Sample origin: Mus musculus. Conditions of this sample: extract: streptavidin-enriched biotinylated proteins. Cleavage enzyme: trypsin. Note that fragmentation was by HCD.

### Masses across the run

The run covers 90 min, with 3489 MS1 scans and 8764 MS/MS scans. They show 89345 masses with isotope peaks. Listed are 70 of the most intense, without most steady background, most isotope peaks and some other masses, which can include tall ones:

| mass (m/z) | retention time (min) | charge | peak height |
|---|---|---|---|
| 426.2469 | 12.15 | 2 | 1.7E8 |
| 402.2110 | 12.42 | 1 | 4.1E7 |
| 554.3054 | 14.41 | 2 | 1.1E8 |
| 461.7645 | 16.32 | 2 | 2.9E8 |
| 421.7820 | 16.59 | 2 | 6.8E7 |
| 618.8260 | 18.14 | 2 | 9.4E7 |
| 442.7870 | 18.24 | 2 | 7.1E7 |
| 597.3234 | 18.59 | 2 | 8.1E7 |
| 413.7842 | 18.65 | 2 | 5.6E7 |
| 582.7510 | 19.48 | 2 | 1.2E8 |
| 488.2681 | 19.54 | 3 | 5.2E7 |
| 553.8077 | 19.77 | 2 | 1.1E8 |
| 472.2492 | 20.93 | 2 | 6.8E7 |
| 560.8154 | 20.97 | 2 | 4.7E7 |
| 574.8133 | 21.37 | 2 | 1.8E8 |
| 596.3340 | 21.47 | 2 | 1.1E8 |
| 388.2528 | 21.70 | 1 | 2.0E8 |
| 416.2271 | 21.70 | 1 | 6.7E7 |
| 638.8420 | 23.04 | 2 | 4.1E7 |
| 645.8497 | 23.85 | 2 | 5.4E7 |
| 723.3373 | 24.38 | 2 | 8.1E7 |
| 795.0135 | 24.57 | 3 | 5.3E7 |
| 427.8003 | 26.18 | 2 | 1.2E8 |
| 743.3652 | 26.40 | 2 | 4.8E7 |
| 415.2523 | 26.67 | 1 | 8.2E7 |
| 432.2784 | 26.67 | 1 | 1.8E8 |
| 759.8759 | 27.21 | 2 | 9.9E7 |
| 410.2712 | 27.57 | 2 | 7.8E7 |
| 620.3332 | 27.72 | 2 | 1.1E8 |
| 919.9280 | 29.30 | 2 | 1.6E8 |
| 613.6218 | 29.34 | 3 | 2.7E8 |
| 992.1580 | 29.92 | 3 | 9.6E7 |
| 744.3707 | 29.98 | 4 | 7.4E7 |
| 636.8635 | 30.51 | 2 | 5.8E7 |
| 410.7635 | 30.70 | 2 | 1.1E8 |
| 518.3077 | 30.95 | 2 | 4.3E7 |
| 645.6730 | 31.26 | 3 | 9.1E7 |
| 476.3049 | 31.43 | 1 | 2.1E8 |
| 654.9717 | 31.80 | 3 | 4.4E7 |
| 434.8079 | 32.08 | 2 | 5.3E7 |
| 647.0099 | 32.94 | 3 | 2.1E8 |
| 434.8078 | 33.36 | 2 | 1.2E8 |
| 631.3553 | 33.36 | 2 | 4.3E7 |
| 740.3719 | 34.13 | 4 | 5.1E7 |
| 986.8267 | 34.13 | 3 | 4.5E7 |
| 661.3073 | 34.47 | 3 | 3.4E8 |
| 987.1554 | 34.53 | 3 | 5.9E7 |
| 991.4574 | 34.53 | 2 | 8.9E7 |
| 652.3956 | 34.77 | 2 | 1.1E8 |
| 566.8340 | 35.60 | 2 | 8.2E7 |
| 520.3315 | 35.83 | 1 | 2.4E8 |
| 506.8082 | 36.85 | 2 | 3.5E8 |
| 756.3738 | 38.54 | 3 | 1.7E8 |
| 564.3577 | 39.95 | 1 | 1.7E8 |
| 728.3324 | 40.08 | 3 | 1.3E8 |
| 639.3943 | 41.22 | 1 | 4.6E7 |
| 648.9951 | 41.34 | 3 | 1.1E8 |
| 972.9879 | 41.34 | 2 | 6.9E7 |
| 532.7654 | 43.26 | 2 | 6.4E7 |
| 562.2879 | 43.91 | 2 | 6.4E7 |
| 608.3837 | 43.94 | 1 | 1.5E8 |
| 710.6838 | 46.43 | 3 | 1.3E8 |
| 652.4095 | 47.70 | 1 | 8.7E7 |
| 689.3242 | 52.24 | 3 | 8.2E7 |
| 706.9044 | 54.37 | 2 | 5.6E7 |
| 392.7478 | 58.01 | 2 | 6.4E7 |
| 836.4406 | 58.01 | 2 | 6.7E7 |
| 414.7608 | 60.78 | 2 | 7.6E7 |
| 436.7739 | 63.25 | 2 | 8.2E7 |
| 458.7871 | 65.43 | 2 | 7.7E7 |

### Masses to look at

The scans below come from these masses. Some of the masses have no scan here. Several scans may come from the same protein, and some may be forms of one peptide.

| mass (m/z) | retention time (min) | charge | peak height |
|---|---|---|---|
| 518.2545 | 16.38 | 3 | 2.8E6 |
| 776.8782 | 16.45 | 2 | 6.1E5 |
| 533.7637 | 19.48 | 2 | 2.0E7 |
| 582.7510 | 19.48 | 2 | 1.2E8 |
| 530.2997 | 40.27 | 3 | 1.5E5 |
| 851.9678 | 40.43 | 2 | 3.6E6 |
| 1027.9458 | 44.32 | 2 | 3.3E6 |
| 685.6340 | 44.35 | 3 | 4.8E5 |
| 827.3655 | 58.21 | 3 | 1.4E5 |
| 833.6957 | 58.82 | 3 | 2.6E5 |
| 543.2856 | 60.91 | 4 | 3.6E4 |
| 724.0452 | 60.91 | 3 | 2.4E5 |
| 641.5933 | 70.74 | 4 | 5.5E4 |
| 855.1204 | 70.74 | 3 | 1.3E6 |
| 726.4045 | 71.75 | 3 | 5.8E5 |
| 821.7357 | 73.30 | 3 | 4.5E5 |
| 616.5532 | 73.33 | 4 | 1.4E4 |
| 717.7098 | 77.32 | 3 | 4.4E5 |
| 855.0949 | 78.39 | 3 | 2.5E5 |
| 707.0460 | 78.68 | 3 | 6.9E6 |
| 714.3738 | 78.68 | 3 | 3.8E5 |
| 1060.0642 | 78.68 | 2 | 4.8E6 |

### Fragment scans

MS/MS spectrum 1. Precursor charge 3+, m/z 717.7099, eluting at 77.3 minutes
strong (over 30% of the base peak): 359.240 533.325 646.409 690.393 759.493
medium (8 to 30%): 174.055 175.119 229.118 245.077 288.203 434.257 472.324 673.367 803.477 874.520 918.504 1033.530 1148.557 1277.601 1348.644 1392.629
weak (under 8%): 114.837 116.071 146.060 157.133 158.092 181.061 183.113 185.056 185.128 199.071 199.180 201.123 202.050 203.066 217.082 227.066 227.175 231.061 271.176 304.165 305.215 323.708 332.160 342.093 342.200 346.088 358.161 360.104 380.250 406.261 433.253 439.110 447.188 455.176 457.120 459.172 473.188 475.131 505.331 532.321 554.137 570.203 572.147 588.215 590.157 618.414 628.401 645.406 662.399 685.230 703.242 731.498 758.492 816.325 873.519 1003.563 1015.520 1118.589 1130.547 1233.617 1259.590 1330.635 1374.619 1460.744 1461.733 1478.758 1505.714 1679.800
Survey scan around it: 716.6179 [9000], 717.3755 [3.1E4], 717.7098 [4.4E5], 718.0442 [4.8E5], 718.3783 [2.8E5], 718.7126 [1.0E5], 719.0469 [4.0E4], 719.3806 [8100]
Best candidate: [+304.2071]-EVLLDEDDDLW[+31.9898]IALR (prob. 90%)
Protein: Syntaxin-binding protein 1 (Stxbp1, O08599)
Peak labels: int(IA-CO) (157.13), y1-NH3 (158.09), y1 (175.12), int(IA) (185.13), int(LL-CO) (199.18), int(LD-CO) (201.12), int(DD-CO) (203.07), int(DE-CO) (217.08), int(DE-H2O) (227.07), int(LL) (227.18), int(LD) (229.12), int(DD) (231.06), int(DE) (245.08), y2-NH3 (271.18), y2 (288.20), int(LW[+31.9898]-CO) (304.17), cleaved tag (305.22), int(LW[+31.9898]) (332.16), int(DED-H2O) (342.09), int(LLD) (342.20), int(DDD) (346.09), int(LDE) (358.16), y3 (359.24), int(DED) (360.10), a1 (406.26), b1 (434.26), int(DLW[+31.9898]) (447.19), int(DDDL) (459.17), y4 (472.32), int(LDED) (473.19), int(DEDD) (475.13), a2 (505.33), b2 (533.33), a3 (618.41), b3-H2O (628.40), b3 (646.41), y5-NH3 (673.37), y5 (690.39), a4 (731.50), b4 (759.49), y6 (803.48), b5 (874.52), y7 (918.50), b6 (1003.56), y8-H2O (1015.52), y8 (1033.53), b7 (1118.59), y9-H2O (1130.55), y9 (1148.56), b8 (1233.62), y10-H2O (1259.59), y10 (1277.60), b9-H2O (1330.64), b9 (1348.64), y11-H2O (1374.62), y11 (1392.63), b10 (1461.73), y12 (1505.71), b11 (1679.80)

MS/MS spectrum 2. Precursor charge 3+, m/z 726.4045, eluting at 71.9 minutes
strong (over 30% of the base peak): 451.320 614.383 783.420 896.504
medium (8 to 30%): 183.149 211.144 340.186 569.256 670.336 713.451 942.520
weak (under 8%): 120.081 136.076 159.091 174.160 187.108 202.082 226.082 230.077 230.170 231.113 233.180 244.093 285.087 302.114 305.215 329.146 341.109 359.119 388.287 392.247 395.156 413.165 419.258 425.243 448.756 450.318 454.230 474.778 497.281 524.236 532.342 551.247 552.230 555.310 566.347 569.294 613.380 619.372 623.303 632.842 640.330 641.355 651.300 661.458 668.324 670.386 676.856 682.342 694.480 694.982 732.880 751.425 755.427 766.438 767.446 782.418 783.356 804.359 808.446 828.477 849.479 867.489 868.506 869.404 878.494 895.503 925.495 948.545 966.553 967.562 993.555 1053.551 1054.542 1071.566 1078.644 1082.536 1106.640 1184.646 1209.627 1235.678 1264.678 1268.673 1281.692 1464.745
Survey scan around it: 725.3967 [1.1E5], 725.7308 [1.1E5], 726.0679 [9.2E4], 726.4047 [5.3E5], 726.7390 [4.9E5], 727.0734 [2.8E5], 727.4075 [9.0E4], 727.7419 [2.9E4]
Best candidate: [+304.2071]-SYDLLPIENDVYK[+304.2071] (prob. 99%)
Protein: Syntaxin-binding protein 1 (Stxbp1, O08599)
Peak labels: imm(Y) (136.08), int(LP-CO) (183.15), int(ND-CO) (202.08), int(LP) (211.14), int(EN-H2O) (226.08), int(ND) (230.08), int(EN) (244.09), cleaved tag (305.22), int(NDV) (329.15), int(PIE) (340.19), int(END-H2O) (341.11), int(END) (359.12), b1 (392.25), y1 (451.32), int(PIEN) (454.23), b2 (555.31), int(PIEND) (569.26), y2 (614.38), y8-NH3++ (632.84), y8++ (641.36), int(PIENDV) (668.32), b3 (670.34), y3 (713.45), a4 (755.43), b4 (783.42), y4 (828.48), a5 (868.51), b5-H2O (878.49), b5 (896.50), y5-NH3 (925.50), y5 (942.52), b6 (993.56), y6-H2O (1053.55), y6-NH3 (1054.54), y6 (1071.57), a7 (1078.64), b7 (1106.64), y7 (1184.65), b8 (1235.68), y8-NH3 (1264.68), y8 (1281.69), b10 (1464.75)

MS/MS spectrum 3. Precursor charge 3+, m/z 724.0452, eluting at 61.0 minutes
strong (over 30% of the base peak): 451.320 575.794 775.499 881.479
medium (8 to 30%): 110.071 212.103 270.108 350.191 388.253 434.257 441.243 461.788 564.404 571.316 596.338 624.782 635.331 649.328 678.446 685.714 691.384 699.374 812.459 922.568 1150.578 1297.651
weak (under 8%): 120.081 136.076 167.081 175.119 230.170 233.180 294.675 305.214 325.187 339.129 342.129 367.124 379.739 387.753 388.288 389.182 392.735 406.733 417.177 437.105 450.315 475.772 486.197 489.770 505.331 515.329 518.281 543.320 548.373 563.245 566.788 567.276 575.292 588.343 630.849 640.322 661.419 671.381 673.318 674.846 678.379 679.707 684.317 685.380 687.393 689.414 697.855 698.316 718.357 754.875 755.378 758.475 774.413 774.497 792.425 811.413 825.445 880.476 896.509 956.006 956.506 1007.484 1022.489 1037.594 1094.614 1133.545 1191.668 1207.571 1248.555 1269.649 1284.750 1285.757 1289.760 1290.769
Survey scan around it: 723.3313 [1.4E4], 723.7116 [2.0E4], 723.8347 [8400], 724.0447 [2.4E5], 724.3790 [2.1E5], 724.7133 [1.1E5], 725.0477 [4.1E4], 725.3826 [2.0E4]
Best candidate: [+304.2071]-EHQIS[+79.9663]PGDFPNLK[+304.2071] (prob. 99%)
Protein: EH domain-containing protein 3 (Ehd3, Q9QXY6)
Peak labels: imm(H) (110.07), imm(F) (120.08), int(PN) (212.10), int(PGD) (270.11), cleaved tag (305.21), int(PNL) (325.19), b3++ (350.19), y4-NH3++ (379.74), y4++ (388.25), b4++ (406.73), int(PGDF) (417.18), b1 (434.26), int(S[+79.9663]PGD) (437.11), b5-H3PO4++ (441.24), y1 (451.32), y5++ (461.79), b6-H3PO4++ (489.77), b7-H3PO4++ (518.28), a2 (543.32), y2 (564.40), b2 (571.32), b8-H3PO4++ (575.79), y8++ (596.34), b8++ (624.78), y9-H3PO4++ (630.85), b9-H3PO4++ (649.33), y3-NH3 (661.42), a3 (671.38), y3 (678.45), y10-H3PO4++ (687.39), precursor-H3PO4+++ (691.38), b10-H3PO4++ (697.86), b9++ (698.32), b3 (699.37), b11-H3PO4++ (754.88), b11-H3PO4++ isotope (755.38), y4-NH3 (758.48), y4 (775.50), b12-H3PO4++ (811.41), b4 (812.46), b5-H3PO4 (881.48), y5 (922.57), y6 (1037.59), y7 (1094.61), b8-H3PO4 (1150.58), y8 (1191.67), b8 (1248.56), b9-H3PO4 (1297.65)

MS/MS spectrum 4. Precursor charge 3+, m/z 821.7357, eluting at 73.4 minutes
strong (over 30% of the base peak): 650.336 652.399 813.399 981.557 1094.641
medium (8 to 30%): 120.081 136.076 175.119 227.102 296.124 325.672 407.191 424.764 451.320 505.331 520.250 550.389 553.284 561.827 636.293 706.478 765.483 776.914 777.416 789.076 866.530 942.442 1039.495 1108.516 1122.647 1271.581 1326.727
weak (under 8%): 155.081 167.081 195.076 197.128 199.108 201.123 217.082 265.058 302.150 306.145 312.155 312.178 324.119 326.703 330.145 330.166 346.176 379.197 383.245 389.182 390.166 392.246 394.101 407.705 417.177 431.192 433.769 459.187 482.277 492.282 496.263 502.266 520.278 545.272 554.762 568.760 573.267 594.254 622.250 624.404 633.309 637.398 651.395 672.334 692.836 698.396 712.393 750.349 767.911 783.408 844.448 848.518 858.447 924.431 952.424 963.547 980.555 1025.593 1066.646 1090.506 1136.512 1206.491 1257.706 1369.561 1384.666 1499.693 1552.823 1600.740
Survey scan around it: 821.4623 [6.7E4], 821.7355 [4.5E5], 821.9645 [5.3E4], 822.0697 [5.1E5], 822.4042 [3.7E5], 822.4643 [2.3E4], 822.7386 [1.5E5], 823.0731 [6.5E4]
Best candidate: [+304.2071]-SLFLTDLYS[+79.9663]PEYPGPSHR (prob. 99%)
Protein: Septin-7 (Septin7, O55131)
Peak labels: imm(F) (120.08), imm(Y) (136.08), int(PG) (155.08), y1 (175.12), int(PE-CO) (199.11), int(TD) (217.08), int(PE) (227.10), int(S[+79.9663]P) (265.06), int(LTD-H2O) (312.16), y2 (312.18), y6++ (325.67), int(LTD) (330.17), int(PEY) (390.17), b1 (392.25), int(S[+79.9663]PE) (394.10), y4 (496.26), b2 (505.33), y9++ (520.25), y5 (553.28), y10-H3PO4++ (554.76), a3 (624.40), y6-NH3 (633.31), y11-H3PO4++ (636.29), y6 (650.34), b3 (652.40), y12-H3PO4++ (692.84), y13-H3PO4++ (750.35), b4 (765.48), precursor-H3PO4+++ (789.08), y7 (813.40), b5-H2O (848.52), b5 (866.53), y8-H2O (924.43), y8 (942.44), b6-H2O (963.55), b6 (981.56), y9 (1039.50), a7 (1066.65), b7 (1094.64), y10-H3PO4 (1108.52), y10 (1206.49), b8 (1257.71), y11-H3PO4 (1271.58), b9-H3PO4 (1326.73), y11 (1369.56), y12-H3PO4 (1384.67), y13-H3PO4 (1499.69), b11-H3PO4 (1552.82), y14-H3PO4 (1600.74)

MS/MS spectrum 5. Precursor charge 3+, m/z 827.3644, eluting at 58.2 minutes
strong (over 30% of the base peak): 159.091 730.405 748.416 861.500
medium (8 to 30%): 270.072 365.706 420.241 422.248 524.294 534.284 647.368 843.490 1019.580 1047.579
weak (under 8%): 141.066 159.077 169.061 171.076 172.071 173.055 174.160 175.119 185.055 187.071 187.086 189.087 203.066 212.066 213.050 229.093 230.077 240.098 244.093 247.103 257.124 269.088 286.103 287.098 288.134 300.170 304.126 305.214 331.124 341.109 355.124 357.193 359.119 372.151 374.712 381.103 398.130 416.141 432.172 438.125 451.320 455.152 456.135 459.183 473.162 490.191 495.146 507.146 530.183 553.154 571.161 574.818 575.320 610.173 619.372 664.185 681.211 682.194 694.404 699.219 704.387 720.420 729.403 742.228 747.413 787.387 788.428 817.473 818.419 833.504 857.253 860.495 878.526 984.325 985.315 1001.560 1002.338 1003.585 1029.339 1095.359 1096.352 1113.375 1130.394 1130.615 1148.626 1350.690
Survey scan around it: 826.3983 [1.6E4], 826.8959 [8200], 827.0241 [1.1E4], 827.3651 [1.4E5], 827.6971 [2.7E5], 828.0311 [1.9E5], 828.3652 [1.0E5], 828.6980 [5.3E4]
Best candidate: [+304.2071]-DNLTLWTSDQQDD[-18.0106]DGGEGNN (prob. 40%); alternatively [+304.2071]-DNLTLWTSDQQDDD[-18.0106]GGEGNN (prob. 40%); alternatively [+304.2071]-DNLTLWTSDQQD[-18.0106]DDGGEGNN (prob. 5%)
The doubt is over which residue is modified.
Protein: 14-3-3 protein gamma (Ywhag, P61982)
Peak labels (best match): int(GE-CO) (159.08), imm(W) (159.09), int(GE-H2O) (169.06), int(TS-H2O) (171.08), int(GN) (172.07), int(DG) (173.06), int(DD[-18.0106]-CO) (185.06), int(GE) (187.07), int(TS) (189.09), int(SD) (203.07), int(DD[-18.0106]) (213.05), y2-H2O (229.09), y2-NH3 (230.08), int(DQ) (244.09), y2 (247.10), int(QQ) (257.12), int(D[-18.0106]DG) (270.07), y3-NH3 (287.10), int(WT) (288.13), int(LW) (300.17), y3 (304.13), cleaved tag (305.21), int(SDQ) (331.12), int(QDD[-18.0106]) (341.11), int(DGGE) (359.12), int(DQQ) (372.15), y4-NH3 (416.14), b1 (420.24), int(TSDQ) (432.17), int(QDD[-18.0106]D) (456.14), int(SDQQ) (459.18), y5-NH3 (473.16), y5 (490.19), y6-NH3 (530.18), b2 (534.28), a3 (619.37), b3 (647.37), a4 (720.42), b4-H2O (730.41), y8-NH3 (742.23), b4 (748.42), a5 (833.50), b5-H2O (843.49), y9-NH3 (857.25), b5 (861.50), y10-H2O (984.33), y10-NH3 (985.32), y10 (1002.34), a6 (1019.58), b6 (1047.58), y11-NH3 (1113.38), y11 (1130.39), b7-H2O (1130.62), b7 (1148.63), b9 (1350.69)

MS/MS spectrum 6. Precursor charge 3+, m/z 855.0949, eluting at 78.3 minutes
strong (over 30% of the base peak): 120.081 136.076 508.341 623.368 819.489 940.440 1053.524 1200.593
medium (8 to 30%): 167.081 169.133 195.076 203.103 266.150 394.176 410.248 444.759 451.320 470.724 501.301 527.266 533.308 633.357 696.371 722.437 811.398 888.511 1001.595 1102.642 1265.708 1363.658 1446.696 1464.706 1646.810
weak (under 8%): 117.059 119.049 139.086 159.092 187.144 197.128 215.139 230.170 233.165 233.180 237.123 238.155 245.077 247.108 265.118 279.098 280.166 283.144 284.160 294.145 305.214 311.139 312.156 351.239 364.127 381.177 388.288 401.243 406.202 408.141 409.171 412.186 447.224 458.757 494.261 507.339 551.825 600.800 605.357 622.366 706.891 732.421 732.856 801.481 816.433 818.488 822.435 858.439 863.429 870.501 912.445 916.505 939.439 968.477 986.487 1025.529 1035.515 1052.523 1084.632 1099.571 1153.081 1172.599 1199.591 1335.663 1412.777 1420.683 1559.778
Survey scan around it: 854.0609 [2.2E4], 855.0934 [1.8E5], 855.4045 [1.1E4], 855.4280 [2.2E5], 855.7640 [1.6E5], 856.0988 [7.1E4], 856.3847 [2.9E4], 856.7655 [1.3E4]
Best candidate: [+304.2071]-PMYDEIFYTLS[+79.9663]PVDGK[+304.2071] (prob. 99%)
Protein: EH domain-containing protein 3 (Ehd3, Q9QXY6)
Peak labels: imm(F) (120.08), imm(Y) (136.08), int(PV-CO) (169.13), int(TL-CO) (187.14), int(PV) (197.13), int(TL) (215.14), int(YT-CO) (237.12), int(DE) (245.08), int(YT-H2O) (247.11), int(YT) (265.12), int(YD) (279.10), int(FY-CO) (283.14), cleaved tag (305.21), int(FY) (311.14), int(PVD) (312.16), int(S[+79.9663]PV) (364.13), int(FYT-H2O) (394.18), y5-H2O++ (401.24), int(YDE) (408.14), y5++ (410.25), int(FYT) (412.19), y6-H3PO4++ (444.76), y1 (451.32), y7-H3PO4++ (501.30), y2 (508.34), b2 (533.31), y8-H3PO4++ (551.83), y3-H2O (605.36), y3 (623.37), y9-H3PO4++ (633.36), b3 (696.37), y10-H3PO4++ (706.89), y4 (722.44), y5-H2O (801.48), b4 (811.40), y5 (819.49), precursor-H3PO4+++ (822.44), y6-H3PO4 (888.51), a5 (912.45), b5 (940.44), y6-H2O (968.48), y6 (986.49), y7-H3PO4 (1001.60), a6 (1025.53), b6-H2O (1035.52), b6 (1053.52), y7 (1099.57), y8-H3PO4 (1102.64), a7 (1172.60), b7 (1200.59), y9-H3PO4 (1265.71), a8 (1335.66), b8 (1363.66), y10-H3PO4 (1412.78), b9-H2O (1446.70), b9 (1464.71), b10-H2O (1559.78), b11-H3PO4 (1646.81)

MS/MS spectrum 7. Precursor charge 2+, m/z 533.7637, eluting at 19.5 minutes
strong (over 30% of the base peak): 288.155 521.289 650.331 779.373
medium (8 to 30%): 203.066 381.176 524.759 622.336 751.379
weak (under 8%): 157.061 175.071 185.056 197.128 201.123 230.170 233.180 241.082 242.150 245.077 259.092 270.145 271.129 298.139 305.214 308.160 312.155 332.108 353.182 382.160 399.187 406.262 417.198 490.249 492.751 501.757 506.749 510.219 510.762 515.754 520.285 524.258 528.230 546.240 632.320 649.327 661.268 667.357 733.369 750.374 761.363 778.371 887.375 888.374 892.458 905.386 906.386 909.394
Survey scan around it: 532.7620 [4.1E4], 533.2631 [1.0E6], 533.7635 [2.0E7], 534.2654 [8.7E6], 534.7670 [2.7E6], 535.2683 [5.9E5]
Best candidate: [+304.2071]-TDEEISS[-18.0106] (prob. 80%); alternatively [+304.2071]-TDEEIS[-18.0106]S (prob. 10%)
The doubt is over which residue is modified.
Protein: Syntaxin-binding protein 1 (Stxbp1, O08599)
Peak labels (best match): y2-H2O (157.06), y2 (175.07), int(IS) (201.12), int(EE-H2O) (241.08), int(DE) (245.08), int(EE) (259.09), y3-H2O (270.15), y3 (288.16), cleaved tag (305.21), y4-H2O (399.19), b1 (406.26), y4 (417.20), b2 (521.29), precursor-H2O++ (524.76), y5-H2O (528.23), y5 (546.24), a3 (622.34), b3-H2O (632.32), b3 (650.33), y6 (661.27), a4 (751.38), b4-H2O (761.36), b4 (779.37), b5 (892.46)

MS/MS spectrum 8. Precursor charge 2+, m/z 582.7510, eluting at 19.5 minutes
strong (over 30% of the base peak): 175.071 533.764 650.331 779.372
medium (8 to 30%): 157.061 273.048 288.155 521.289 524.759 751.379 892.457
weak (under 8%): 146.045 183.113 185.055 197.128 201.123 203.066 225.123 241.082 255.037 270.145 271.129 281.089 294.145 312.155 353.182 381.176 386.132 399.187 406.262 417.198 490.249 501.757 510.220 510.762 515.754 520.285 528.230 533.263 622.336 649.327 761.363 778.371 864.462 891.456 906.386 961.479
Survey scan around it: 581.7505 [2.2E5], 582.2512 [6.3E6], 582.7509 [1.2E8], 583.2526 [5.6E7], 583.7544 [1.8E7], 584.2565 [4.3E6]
Best candidate: [+304.2071]-TDEEISS[+79.9663] (prob. 75%); alternatively [+304.2071]-TDEEIS[+79.9663]S (prob. 20%)
The doubt is over which residue is modified.
Protein: Syntaxin-binding protein 1 (Stxbp1, O08599)
Peak labels (best match): y2-H3PO4 (175.07), int(IS-H2O) (183.11), int(IS) (201.12), y2-H2O (255.04), y2 (273.05), y3-H3PO4 (288.16), y3 (386.13), b1 (406.26), y4-H3PO4 (417.20), b2 (521.29), precursor-H3PO4++ (533.76), a3 (622.34), b3 (650.33), a4 (751.38), b4-H2O (761.36), b4 (779.37), a5 (864.46), b5 (892.46), b6-H2O (961.48)

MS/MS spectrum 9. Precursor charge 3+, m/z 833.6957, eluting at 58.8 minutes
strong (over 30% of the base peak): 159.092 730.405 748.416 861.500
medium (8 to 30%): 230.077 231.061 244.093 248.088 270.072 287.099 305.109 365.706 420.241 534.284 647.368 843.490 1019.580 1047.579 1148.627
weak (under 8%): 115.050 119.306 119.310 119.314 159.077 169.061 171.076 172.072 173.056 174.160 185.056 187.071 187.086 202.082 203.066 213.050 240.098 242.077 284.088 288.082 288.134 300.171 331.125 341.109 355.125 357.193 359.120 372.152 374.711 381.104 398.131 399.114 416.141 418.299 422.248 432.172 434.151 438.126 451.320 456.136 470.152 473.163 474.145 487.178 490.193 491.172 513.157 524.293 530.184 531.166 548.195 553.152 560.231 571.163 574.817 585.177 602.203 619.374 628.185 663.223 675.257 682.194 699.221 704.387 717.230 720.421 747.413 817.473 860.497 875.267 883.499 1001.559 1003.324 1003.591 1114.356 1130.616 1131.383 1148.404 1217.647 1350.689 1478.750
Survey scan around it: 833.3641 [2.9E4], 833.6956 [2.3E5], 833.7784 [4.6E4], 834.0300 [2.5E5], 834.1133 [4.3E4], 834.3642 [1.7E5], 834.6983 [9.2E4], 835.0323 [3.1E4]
Best candidate: [+304.2071]-DNLTLWTSDQQDDDGGEGN[+0.9840]N (prob. 75%); alternatively [+304.2071]-DNLTLWTSDQQDDDGGEGNN[+0.9840] (prob. 25%)
The doubt is over which residue is modified.
Protein: 14-3-3 protein gamma (Ywhag, P61982)
Peak labels (best match): y1-H2O (115.05), int(GE-CO) (159.08), imm(W) (159.09), int(GE-H2O) (169.06), int(DG) (173.06), int(SD-H2O) (185.06), int(GE) (187.07), int(SD) (203.07), y2-H2O (230.08), y2-NH3 (231.06), int(DQ) (244.09), y2 (248.09), y3-H2O (287.10), y3-NH3 (288.08), int(WT) (288.13), int(LW) (300.17), y3 (305.11), int(SDQ) (331.13), int(QDD) (359.12), int(DQQ) (372.15), y4-H2O (416.14), b1 (420.24), int(TSDQ) (432.17), y4 (434.15), y5-H2O (473.16), y5-NH3 (474.15), int(DQQD) (487.18), int(WTSD) (490.19), y5 (491.17), y6-H2O (530.18), y6-NH3 (531.17), b2 (534.28), y6 (548.20), a3 (619.37), b3 (647.37), y7 (663.22), a4 (720.42), b4-H2O (730.41), b4 (748.42), b5-H2O (843.49), b5 (861.50), y9-H2O (875.27), y10-H2O (1003.32), a6 (1019.58), b6 (1047.58), b7-H2O (1130.62), y11-H2O (1131.38), b7 (1148.63), b8-H2O (1217.65), b9 (1350.69), b10 (1478.75)

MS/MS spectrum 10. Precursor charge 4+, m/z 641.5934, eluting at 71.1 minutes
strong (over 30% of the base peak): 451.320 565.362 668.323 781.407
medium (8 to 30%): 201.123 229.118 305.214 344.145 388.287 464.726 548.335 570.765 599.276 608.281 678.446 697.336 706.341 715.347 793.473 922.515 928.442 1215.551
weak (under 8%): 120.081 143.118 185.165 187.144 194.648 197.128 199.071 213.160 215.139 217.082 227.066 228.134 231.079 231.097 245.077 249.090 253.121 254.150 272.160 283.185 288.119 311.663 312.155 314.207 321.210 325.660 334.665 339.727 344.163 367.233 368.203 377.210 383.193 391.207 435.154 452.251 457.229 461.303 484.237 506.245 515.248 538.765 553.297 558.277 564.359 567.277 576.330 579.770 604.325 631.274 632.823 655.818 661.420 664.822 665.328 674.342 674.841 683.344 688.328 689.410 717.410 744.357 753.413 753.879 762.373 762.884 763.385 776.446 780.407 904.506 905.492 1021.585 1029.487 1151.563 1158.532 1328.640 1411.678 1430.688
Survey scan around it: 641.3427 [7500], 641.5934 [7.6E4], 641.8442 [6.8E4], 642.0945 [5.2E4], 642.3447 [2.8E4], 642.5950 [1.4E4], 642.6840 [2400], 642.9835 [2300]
Best candidate: [+304.2071]-M[+15.9949]TDIM[+15.9949]TEGITIVEDINK[+304.2071] (prob. 99%)
Protein: Syntaxin-binding protein 1 (Stxbp1, O08599)
Peak labels: int(IV-CO) (185.17), int(IT-CO) (187.14), int(IT-H2O) (197.13), int(TD-H2O) (199.07), int(DI-CO) (201.12), int(IV) (213.16), int(IT) (215.14), int(TD) (217.08), int(ED-H2O) (227.07), int(IN) (228.13), int(DI) (229.12), int(M[+15.9949]T-H2O) (231.08), int(TE) (231.10), int(ED) (245.08), int(M[+15.9949]T) (249.09), int(GIT-H2O) (254.15), int(GIT) (272.16), y2++ (283.19), int(TEG) (288.12), cleaved tag (305.21), int(TIV) (314.21), y3++ (339.73), int(VED) (344.15), int(M[+15.9949]TEG) (435.15), y1 (451.32), b1 (452.25), int(IVED) (457.23), y2-NH3 (548.34), b2 (553.30), y2 (565.36), b3-CH4SO (604.33), y3-NH3 (661.42), b3 (668.32), y3 (678.45), b4-CH4SO (717.41), a4 (753.41), y4-NH3 (776.45), b4 (781.41), y4 (793.47), y5-H2O (904.51), y5-NH3 (905.49), y5 (922.52), b5 (928.44), y6 (1021.59), b6 (1029.49), b8-CH4SO (1151.56), b7 (1158.53), b8 (1215.55), b9 (1328.64), b10-H2O (1411.68)

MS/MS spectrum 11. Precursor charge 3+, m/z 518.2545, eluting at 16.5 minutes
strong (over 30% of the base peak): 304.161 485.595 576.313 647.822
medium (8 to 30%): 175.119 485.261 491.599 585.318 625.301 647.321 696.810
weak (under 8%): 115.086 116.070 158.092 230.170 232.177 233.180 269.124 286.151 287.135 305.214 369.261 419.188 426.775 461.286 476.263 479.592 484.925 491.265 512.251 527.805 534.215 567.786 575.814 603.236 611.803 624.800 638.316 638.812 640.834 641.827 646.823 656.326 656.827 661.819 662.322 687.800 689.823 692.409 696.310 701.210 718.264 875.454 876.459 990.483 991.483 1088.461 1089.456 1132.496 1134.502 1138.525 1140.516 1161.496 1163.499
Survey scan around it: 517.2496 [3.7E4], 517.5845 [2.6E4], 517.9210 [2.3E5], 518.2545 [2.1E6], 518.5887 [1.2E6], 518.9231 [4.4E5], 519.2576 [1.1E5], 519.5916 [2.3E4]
Best candidate: [+304.2071]-K[+304.2071]DS[+79.9663]DDER (prob. 99%)
Protein: GTPase-activating protein and VPS9 domain-containing protein 1 (Gapvd1, Q6PAR5)
Peak labels: y1-NH3 (158.09), y1 (175.12), y2-H2O (286.15), y2-NH3 (287.14), y2 (304.16), cleaved tag (305.21), b1++ (369.26), y3 (419.19), b2++ (426.78), b3-H3PO4++ (461.29), precursor-H3PO4+++ (485.60), precursor-H2O+++ (512.25), y4 (534.22), b4++ (567.79), b5-H3PO4++ (576.31), y5-H3PO4 (603.24), b5++ (625.30), b6-H3PO4++ (640.83), b6++ (689.82), y5 (701.21), y6-H3PO4 (718.26)

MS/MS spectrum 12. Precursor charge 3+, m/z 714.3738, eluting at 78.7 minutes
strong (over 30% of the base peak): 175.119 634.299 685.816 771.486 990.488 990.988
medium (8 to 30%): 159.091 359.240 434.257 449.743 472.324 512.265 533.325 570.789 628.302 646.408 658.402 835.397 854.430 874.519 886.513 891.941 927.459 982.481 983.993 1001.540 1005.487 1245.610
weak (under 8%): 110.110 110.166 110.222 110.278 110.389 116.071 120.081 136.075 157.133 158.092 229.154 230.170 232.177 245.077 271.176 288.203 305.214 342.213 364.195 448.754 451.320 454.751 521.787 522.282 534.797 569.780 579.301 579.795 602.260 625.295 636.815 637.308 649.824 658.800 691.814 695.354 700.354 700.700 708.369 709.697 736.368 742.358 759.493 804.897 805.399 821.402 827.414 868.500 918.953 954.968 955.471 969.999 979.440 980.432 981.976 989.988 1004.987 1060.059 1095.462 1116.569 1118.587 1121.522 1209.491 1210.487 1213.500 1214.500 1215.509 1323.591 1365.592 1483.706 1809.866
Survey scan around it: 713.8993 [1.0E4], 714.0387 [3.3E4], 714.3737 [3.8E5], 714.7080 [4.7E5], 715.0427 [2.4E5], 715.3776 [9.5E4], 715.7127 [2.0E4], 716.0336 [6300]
Against scan 1, this peptide measures about 10.01 Da lighter. Recurring here: scan 1's b2, b3, b4, b5, y1, y2, y3 and y4.
Best candidate: [+304.2071]-EVLLDEDDDLWIALR, carrying a sodium ion in place of a proton (+21.982 Da) at an undetermined site (prob. 90%)
Protein: Syntaxin-binding protein 1 (Stxbp1, O08599)
Peak labels: y1-NH3 (158.09), imm(W) (159.09), y1 (175.12), int(DE) (245.08), y2-NH3 (271.18), y2 (288.20), cleaved tag (305.21), y3-NH3 (342.21), y3 (359.24), b1 (434.26), y4 (472.32), b2 (533.33), y9++ (569.78), y10-H2O++ (625.30), y10++ (634.30), b3 (646.41), y5 (658.40), y11++ (691.81), precursor-H2O+++ (708.37), b4 (759.49), y6 (771.49), y13++ (804.90), y13++ isotope (805.40), y14++ (854.43), y7-H2O (868.50), b5 (874.52), y7 (886.51), y8 (1001.54), y9-NH3 (1121.52), y11-NH3 (1365.59), b10 (1483.71)

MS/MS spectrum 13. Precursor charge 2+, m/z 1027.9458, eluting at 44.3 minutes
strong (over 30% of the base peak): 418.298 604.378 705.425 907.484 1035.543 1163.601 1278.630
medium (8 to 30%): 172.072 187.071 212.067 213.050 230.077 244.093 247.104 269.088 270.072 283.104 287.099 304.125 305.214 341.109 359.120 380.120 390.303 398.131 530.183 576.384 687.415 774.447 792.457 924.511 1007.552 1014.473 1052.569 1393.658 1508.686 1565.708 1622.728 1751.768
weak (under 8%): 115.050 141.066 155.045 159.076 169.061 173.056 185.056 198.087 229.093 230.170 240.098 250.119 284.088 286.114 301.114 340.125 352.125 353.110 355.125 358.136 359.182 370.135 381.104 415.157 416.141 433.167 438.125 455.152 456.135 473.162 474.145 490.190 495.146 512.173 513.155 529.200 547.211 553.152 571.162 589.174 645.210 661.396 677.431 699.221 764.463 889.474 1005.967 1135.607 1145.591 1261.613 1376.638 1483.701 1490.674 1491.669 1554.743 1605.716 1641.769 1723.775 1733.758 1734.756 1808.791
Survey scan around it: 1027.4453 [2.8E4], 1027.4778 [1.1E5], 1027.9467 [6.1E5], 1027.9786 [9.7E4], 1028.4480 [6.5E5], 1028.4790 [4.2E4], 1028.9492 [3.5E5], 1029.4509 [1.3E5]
Best candidate: [+304.2071]-LWTSDQQDDDGGEGNN (prob. 99%)
Protein: 14-3-3 protein gamma (Ywhag, P61982)
Peak labels: y1-H2O (115.05), int(GE-CO) (159.08), int(GE-H2O) (169.06), int(GN) (172.07), int(DG) (173.06), int(GE) (187.07), y2-H2O (229.09), y2-NH3 (230.08), int(DQ) (244.09), y2 (247.10), int(EGN-H2O) (283.10), y3-H2O (286.11), y3-NH3 (287.10), int(EGN) (301.11), y3 (304.13), cleaved tag (305.21), int(GEGN) (358.14), int(QDD) (359.12), a1 (390.30), y4-H2O (415.16), y4-NH3 (416.14), b1 (418.30), y4 (433.17), y5-NH3 (473.16), int(QDDD) (474.15), y5 (490.19), y6-H2O (529.20), y6-NH3 (530.18), y6 (547.21), a2 (576.38), b2 (604.38), y7-NH3 (645.21), a3 (677.43), b3-H2O (687.42), b3 (705.43), a4 (764.46), b4-H2O (774.45), b4 (792.46), b5-H2O (889.47), b5 (907.48), a6 (1007.55), b6 (1035.54), a7 (1135.61), b7-H2O (1145.59), b7 (1163.60), b8-NH3 (1261.61), b8 (1278.63), b9-NH3 (1376.64), b9 (1393.66), b10-H2O (1490.67), b10-NH3 (1491.67), b10 (1508.69), b11 (1565.71), b12 (1622.73), a13 (1723.78), b13-H2O (1733.76), b13-NH3 (1734.76), b13 (1751.77), b14 (1808.79)

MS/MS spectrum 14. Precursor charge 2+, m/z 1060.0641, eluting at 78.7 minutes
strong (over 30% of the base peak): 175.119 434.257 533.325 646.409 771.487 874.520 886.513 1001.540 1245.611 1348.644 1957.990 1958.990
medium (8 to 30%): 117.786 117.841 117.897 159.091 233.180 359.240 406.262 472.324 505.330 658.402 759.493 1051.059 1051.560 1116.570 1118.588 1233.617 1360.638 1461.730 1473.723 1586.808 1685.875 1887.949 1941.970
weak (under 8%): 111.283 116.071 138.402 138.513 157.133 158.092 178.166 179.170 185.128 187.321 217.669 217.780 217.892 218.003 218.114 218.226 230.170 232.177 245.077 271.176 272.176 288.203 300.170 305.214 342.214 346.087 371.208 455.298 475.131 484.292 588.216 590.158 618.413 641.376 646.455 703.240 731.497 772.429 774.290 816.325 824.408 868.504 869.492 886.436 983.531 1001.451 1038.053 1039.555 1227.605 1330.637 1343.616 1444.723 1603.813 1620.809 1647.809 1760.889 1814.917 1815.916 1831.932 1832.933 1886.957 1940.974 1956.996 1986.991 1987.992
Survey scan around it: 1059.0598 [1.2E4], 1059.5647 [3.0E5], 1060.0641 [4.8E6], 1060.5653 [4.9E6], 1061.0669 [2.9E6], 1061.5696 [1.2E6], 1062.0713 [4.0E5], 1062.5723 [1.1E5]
Compared with scan 12, the neutral mass is about 21.99 Da lighter. Shared peaks include that scan's y1, y2, y3, y4, y5, y6, y7 and y8. Moved by the same mass: that scan's b10 to 1461.73.
Best candidate: [+304.2071]-EVLLDEDDDLWIALR (prob. 99%)
Protein: Syntaxin-binding protein 1 (Stxbp1, O08599)
Peak labels: int(IA-CO) (157.13), y1-NH3 (158.09), imm(W) (159.09), y1 (175.12), int(IA) (185.13), int(DE) (245.08), y2-NH3 (271.18), int(LW-CO) (272.18), y2 (288.20), int(LW) (300.17), cleaved tag (305.21), y3-NH3 (342.21), int(DDD) (346.09), y3 (359.24), int(WIA) (371.21), a1 (406.26), b1 (434.26), y4-NH3 (455.30), y4 (472.32), int(DEDD) (475.13), int(LWIA) (484.29), a2 (505.33), b2 (533.33), a3 (618.41), y5-NH3 (641.38), b3 (646.41), y5 (658.40), a4 (731.50), b4 (759.49), y6 (771.49), y7-H2O (868.50), y7-NH3 (869.49), b5 (874.52), y7 (886.51), y8-H2O (983.53), y8 (1001.54), precursor-H2O++ (1051.06), precursor-NH3++ (1051.56), y9 (1116.57), b7 (1118.59), y10-H2O (1227.61), b8 (1233.62), y10 (1245.61), b9-H2O (1330.64), y11-NH3 (1343.62), b9 (1348.64), y11 (1360.64), b10 (1461.73), y12 (1473.72), y13 (1586.81), b11 (1647.81), y14 (1685.88), b12 (1760.89), b13 (1831.93), b13 isotope (1832.93)

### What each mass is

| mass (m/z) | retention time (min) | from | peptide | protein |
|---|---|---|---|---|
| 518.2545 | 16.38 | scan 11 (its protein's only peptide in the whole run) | [+304.2071]-K[+304.2071]DS[+79.9663]DDER | Gapvd1 (rests on one peptide) |
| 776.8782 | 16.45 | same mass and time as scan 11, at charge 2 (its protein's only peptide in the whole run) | [+304.2071]-K[+304.2071]DS[+79.9663]DDER | Gapvd1 (rests on one peptide) |
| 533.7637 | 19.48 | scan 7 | [+304.2071]-TDEEISS[-18.0106] (site uncertain) | Stxbp1 |
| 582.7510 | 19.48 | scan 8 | [+304.2071]-TDEEISS[+79.9663] (site uncertain) | Stxbp1 |
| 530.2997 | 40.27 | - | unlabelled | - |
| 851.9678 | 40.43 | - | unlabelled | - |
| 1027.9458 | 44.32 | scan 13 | [+304.2071]-LWTSDQQDDDGGEGNN | Ywhag |
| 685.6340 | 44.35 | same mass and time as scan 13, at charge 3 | [+304.2071]-LWTSDQQDDDGGEGNN | Ywhag |
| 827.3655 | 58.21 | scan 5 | [+304.2071]-DNLTLWTSDQQDD[-18.0106]DGGEGNN (site uncertain) | Ywhag |
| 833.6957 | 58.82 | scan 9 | [+304.2071]-DNLTLWTSDQQDDDGGEGN[+0.9840]N (site uncertain) | Ywhag |
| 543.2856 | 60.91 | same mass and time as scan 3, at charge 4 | [+304.2071]-EHQIS[+79.9663]PGDFPNLK[+304.2071] | Ehd3 |
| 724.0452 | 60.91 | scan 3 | [+304.2071]-EHQIS[+79.9663]PGDFPNLK[+304.2071] | Ehd3 |
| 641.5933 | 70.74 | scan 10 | [+304.2071]-M[+15.9949]TDIM[+15.9949]TEGITIVEDINK[+304.2071] | Stxbp1 |
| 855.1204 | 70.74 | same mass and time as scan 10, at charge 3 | [+304.2071]-M[+15.9949]TDIM[+15.9949]TEGITIVEDINK[+304.2071] | Stxbp1 |
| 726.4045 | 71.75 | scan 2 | [+304.2071]-SYDLLPIENDVYK[+304.2071] | Stxbp1 |
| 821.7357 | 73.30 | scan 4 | [+304.2071]-SLFLTDLYS[+79.9663]PEYPGPSHR | Septin7 |
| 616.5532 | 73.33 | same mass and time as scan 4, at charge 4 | [+304.2071]-SLFLTDLYS[+79.9663]PEYPGPSHR | Septin7 |
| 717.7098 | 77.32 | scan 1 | [+304.2071]-EVLLDEDDDLW[+31.9898]IALR | Stxbp1 |
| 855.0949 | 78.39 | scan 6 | [+304.2071]-PMYDEIFYTLS[+79.9663]PVDGK[+304.2071] | Ehd3 |
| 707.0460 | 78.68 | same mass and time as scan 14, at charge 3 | [+304.2071]-EVLLDEDDDLWIALR | Stxbp1 |
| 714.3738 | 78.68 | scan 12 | [+304.2071]-EVLLDEDDDLWIALR plus a sodium ion in place of a proton (+21.982 Da), site not determined | Stxbp1 |
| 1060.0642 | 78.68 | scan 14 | [+304.2071]-EVLLDEDDDLWIALR | Stxbp1 |

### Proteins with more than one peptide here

- Scans 1, 2, 7, 8, 10, 12 and 14: 4 peptides of Syntaxin-binding protein 1 (Stxbp1, O08599). These scans cover residues 47-63, 253-265, 278-292 and 588-594 of its 594 residues.
- Scans 3 and 6: 2 peptides of EH domain-containing protein 3 (Ehd3, Q9QXY6). These scans cover residues 345-357 and 446-461 of its 535 residues.
- Scans 5, 9 and 13: 2 peptides of 14-3-3 protein gamma (Ywhag, P61982). These scans cover residues 228-247 of its 247 residues.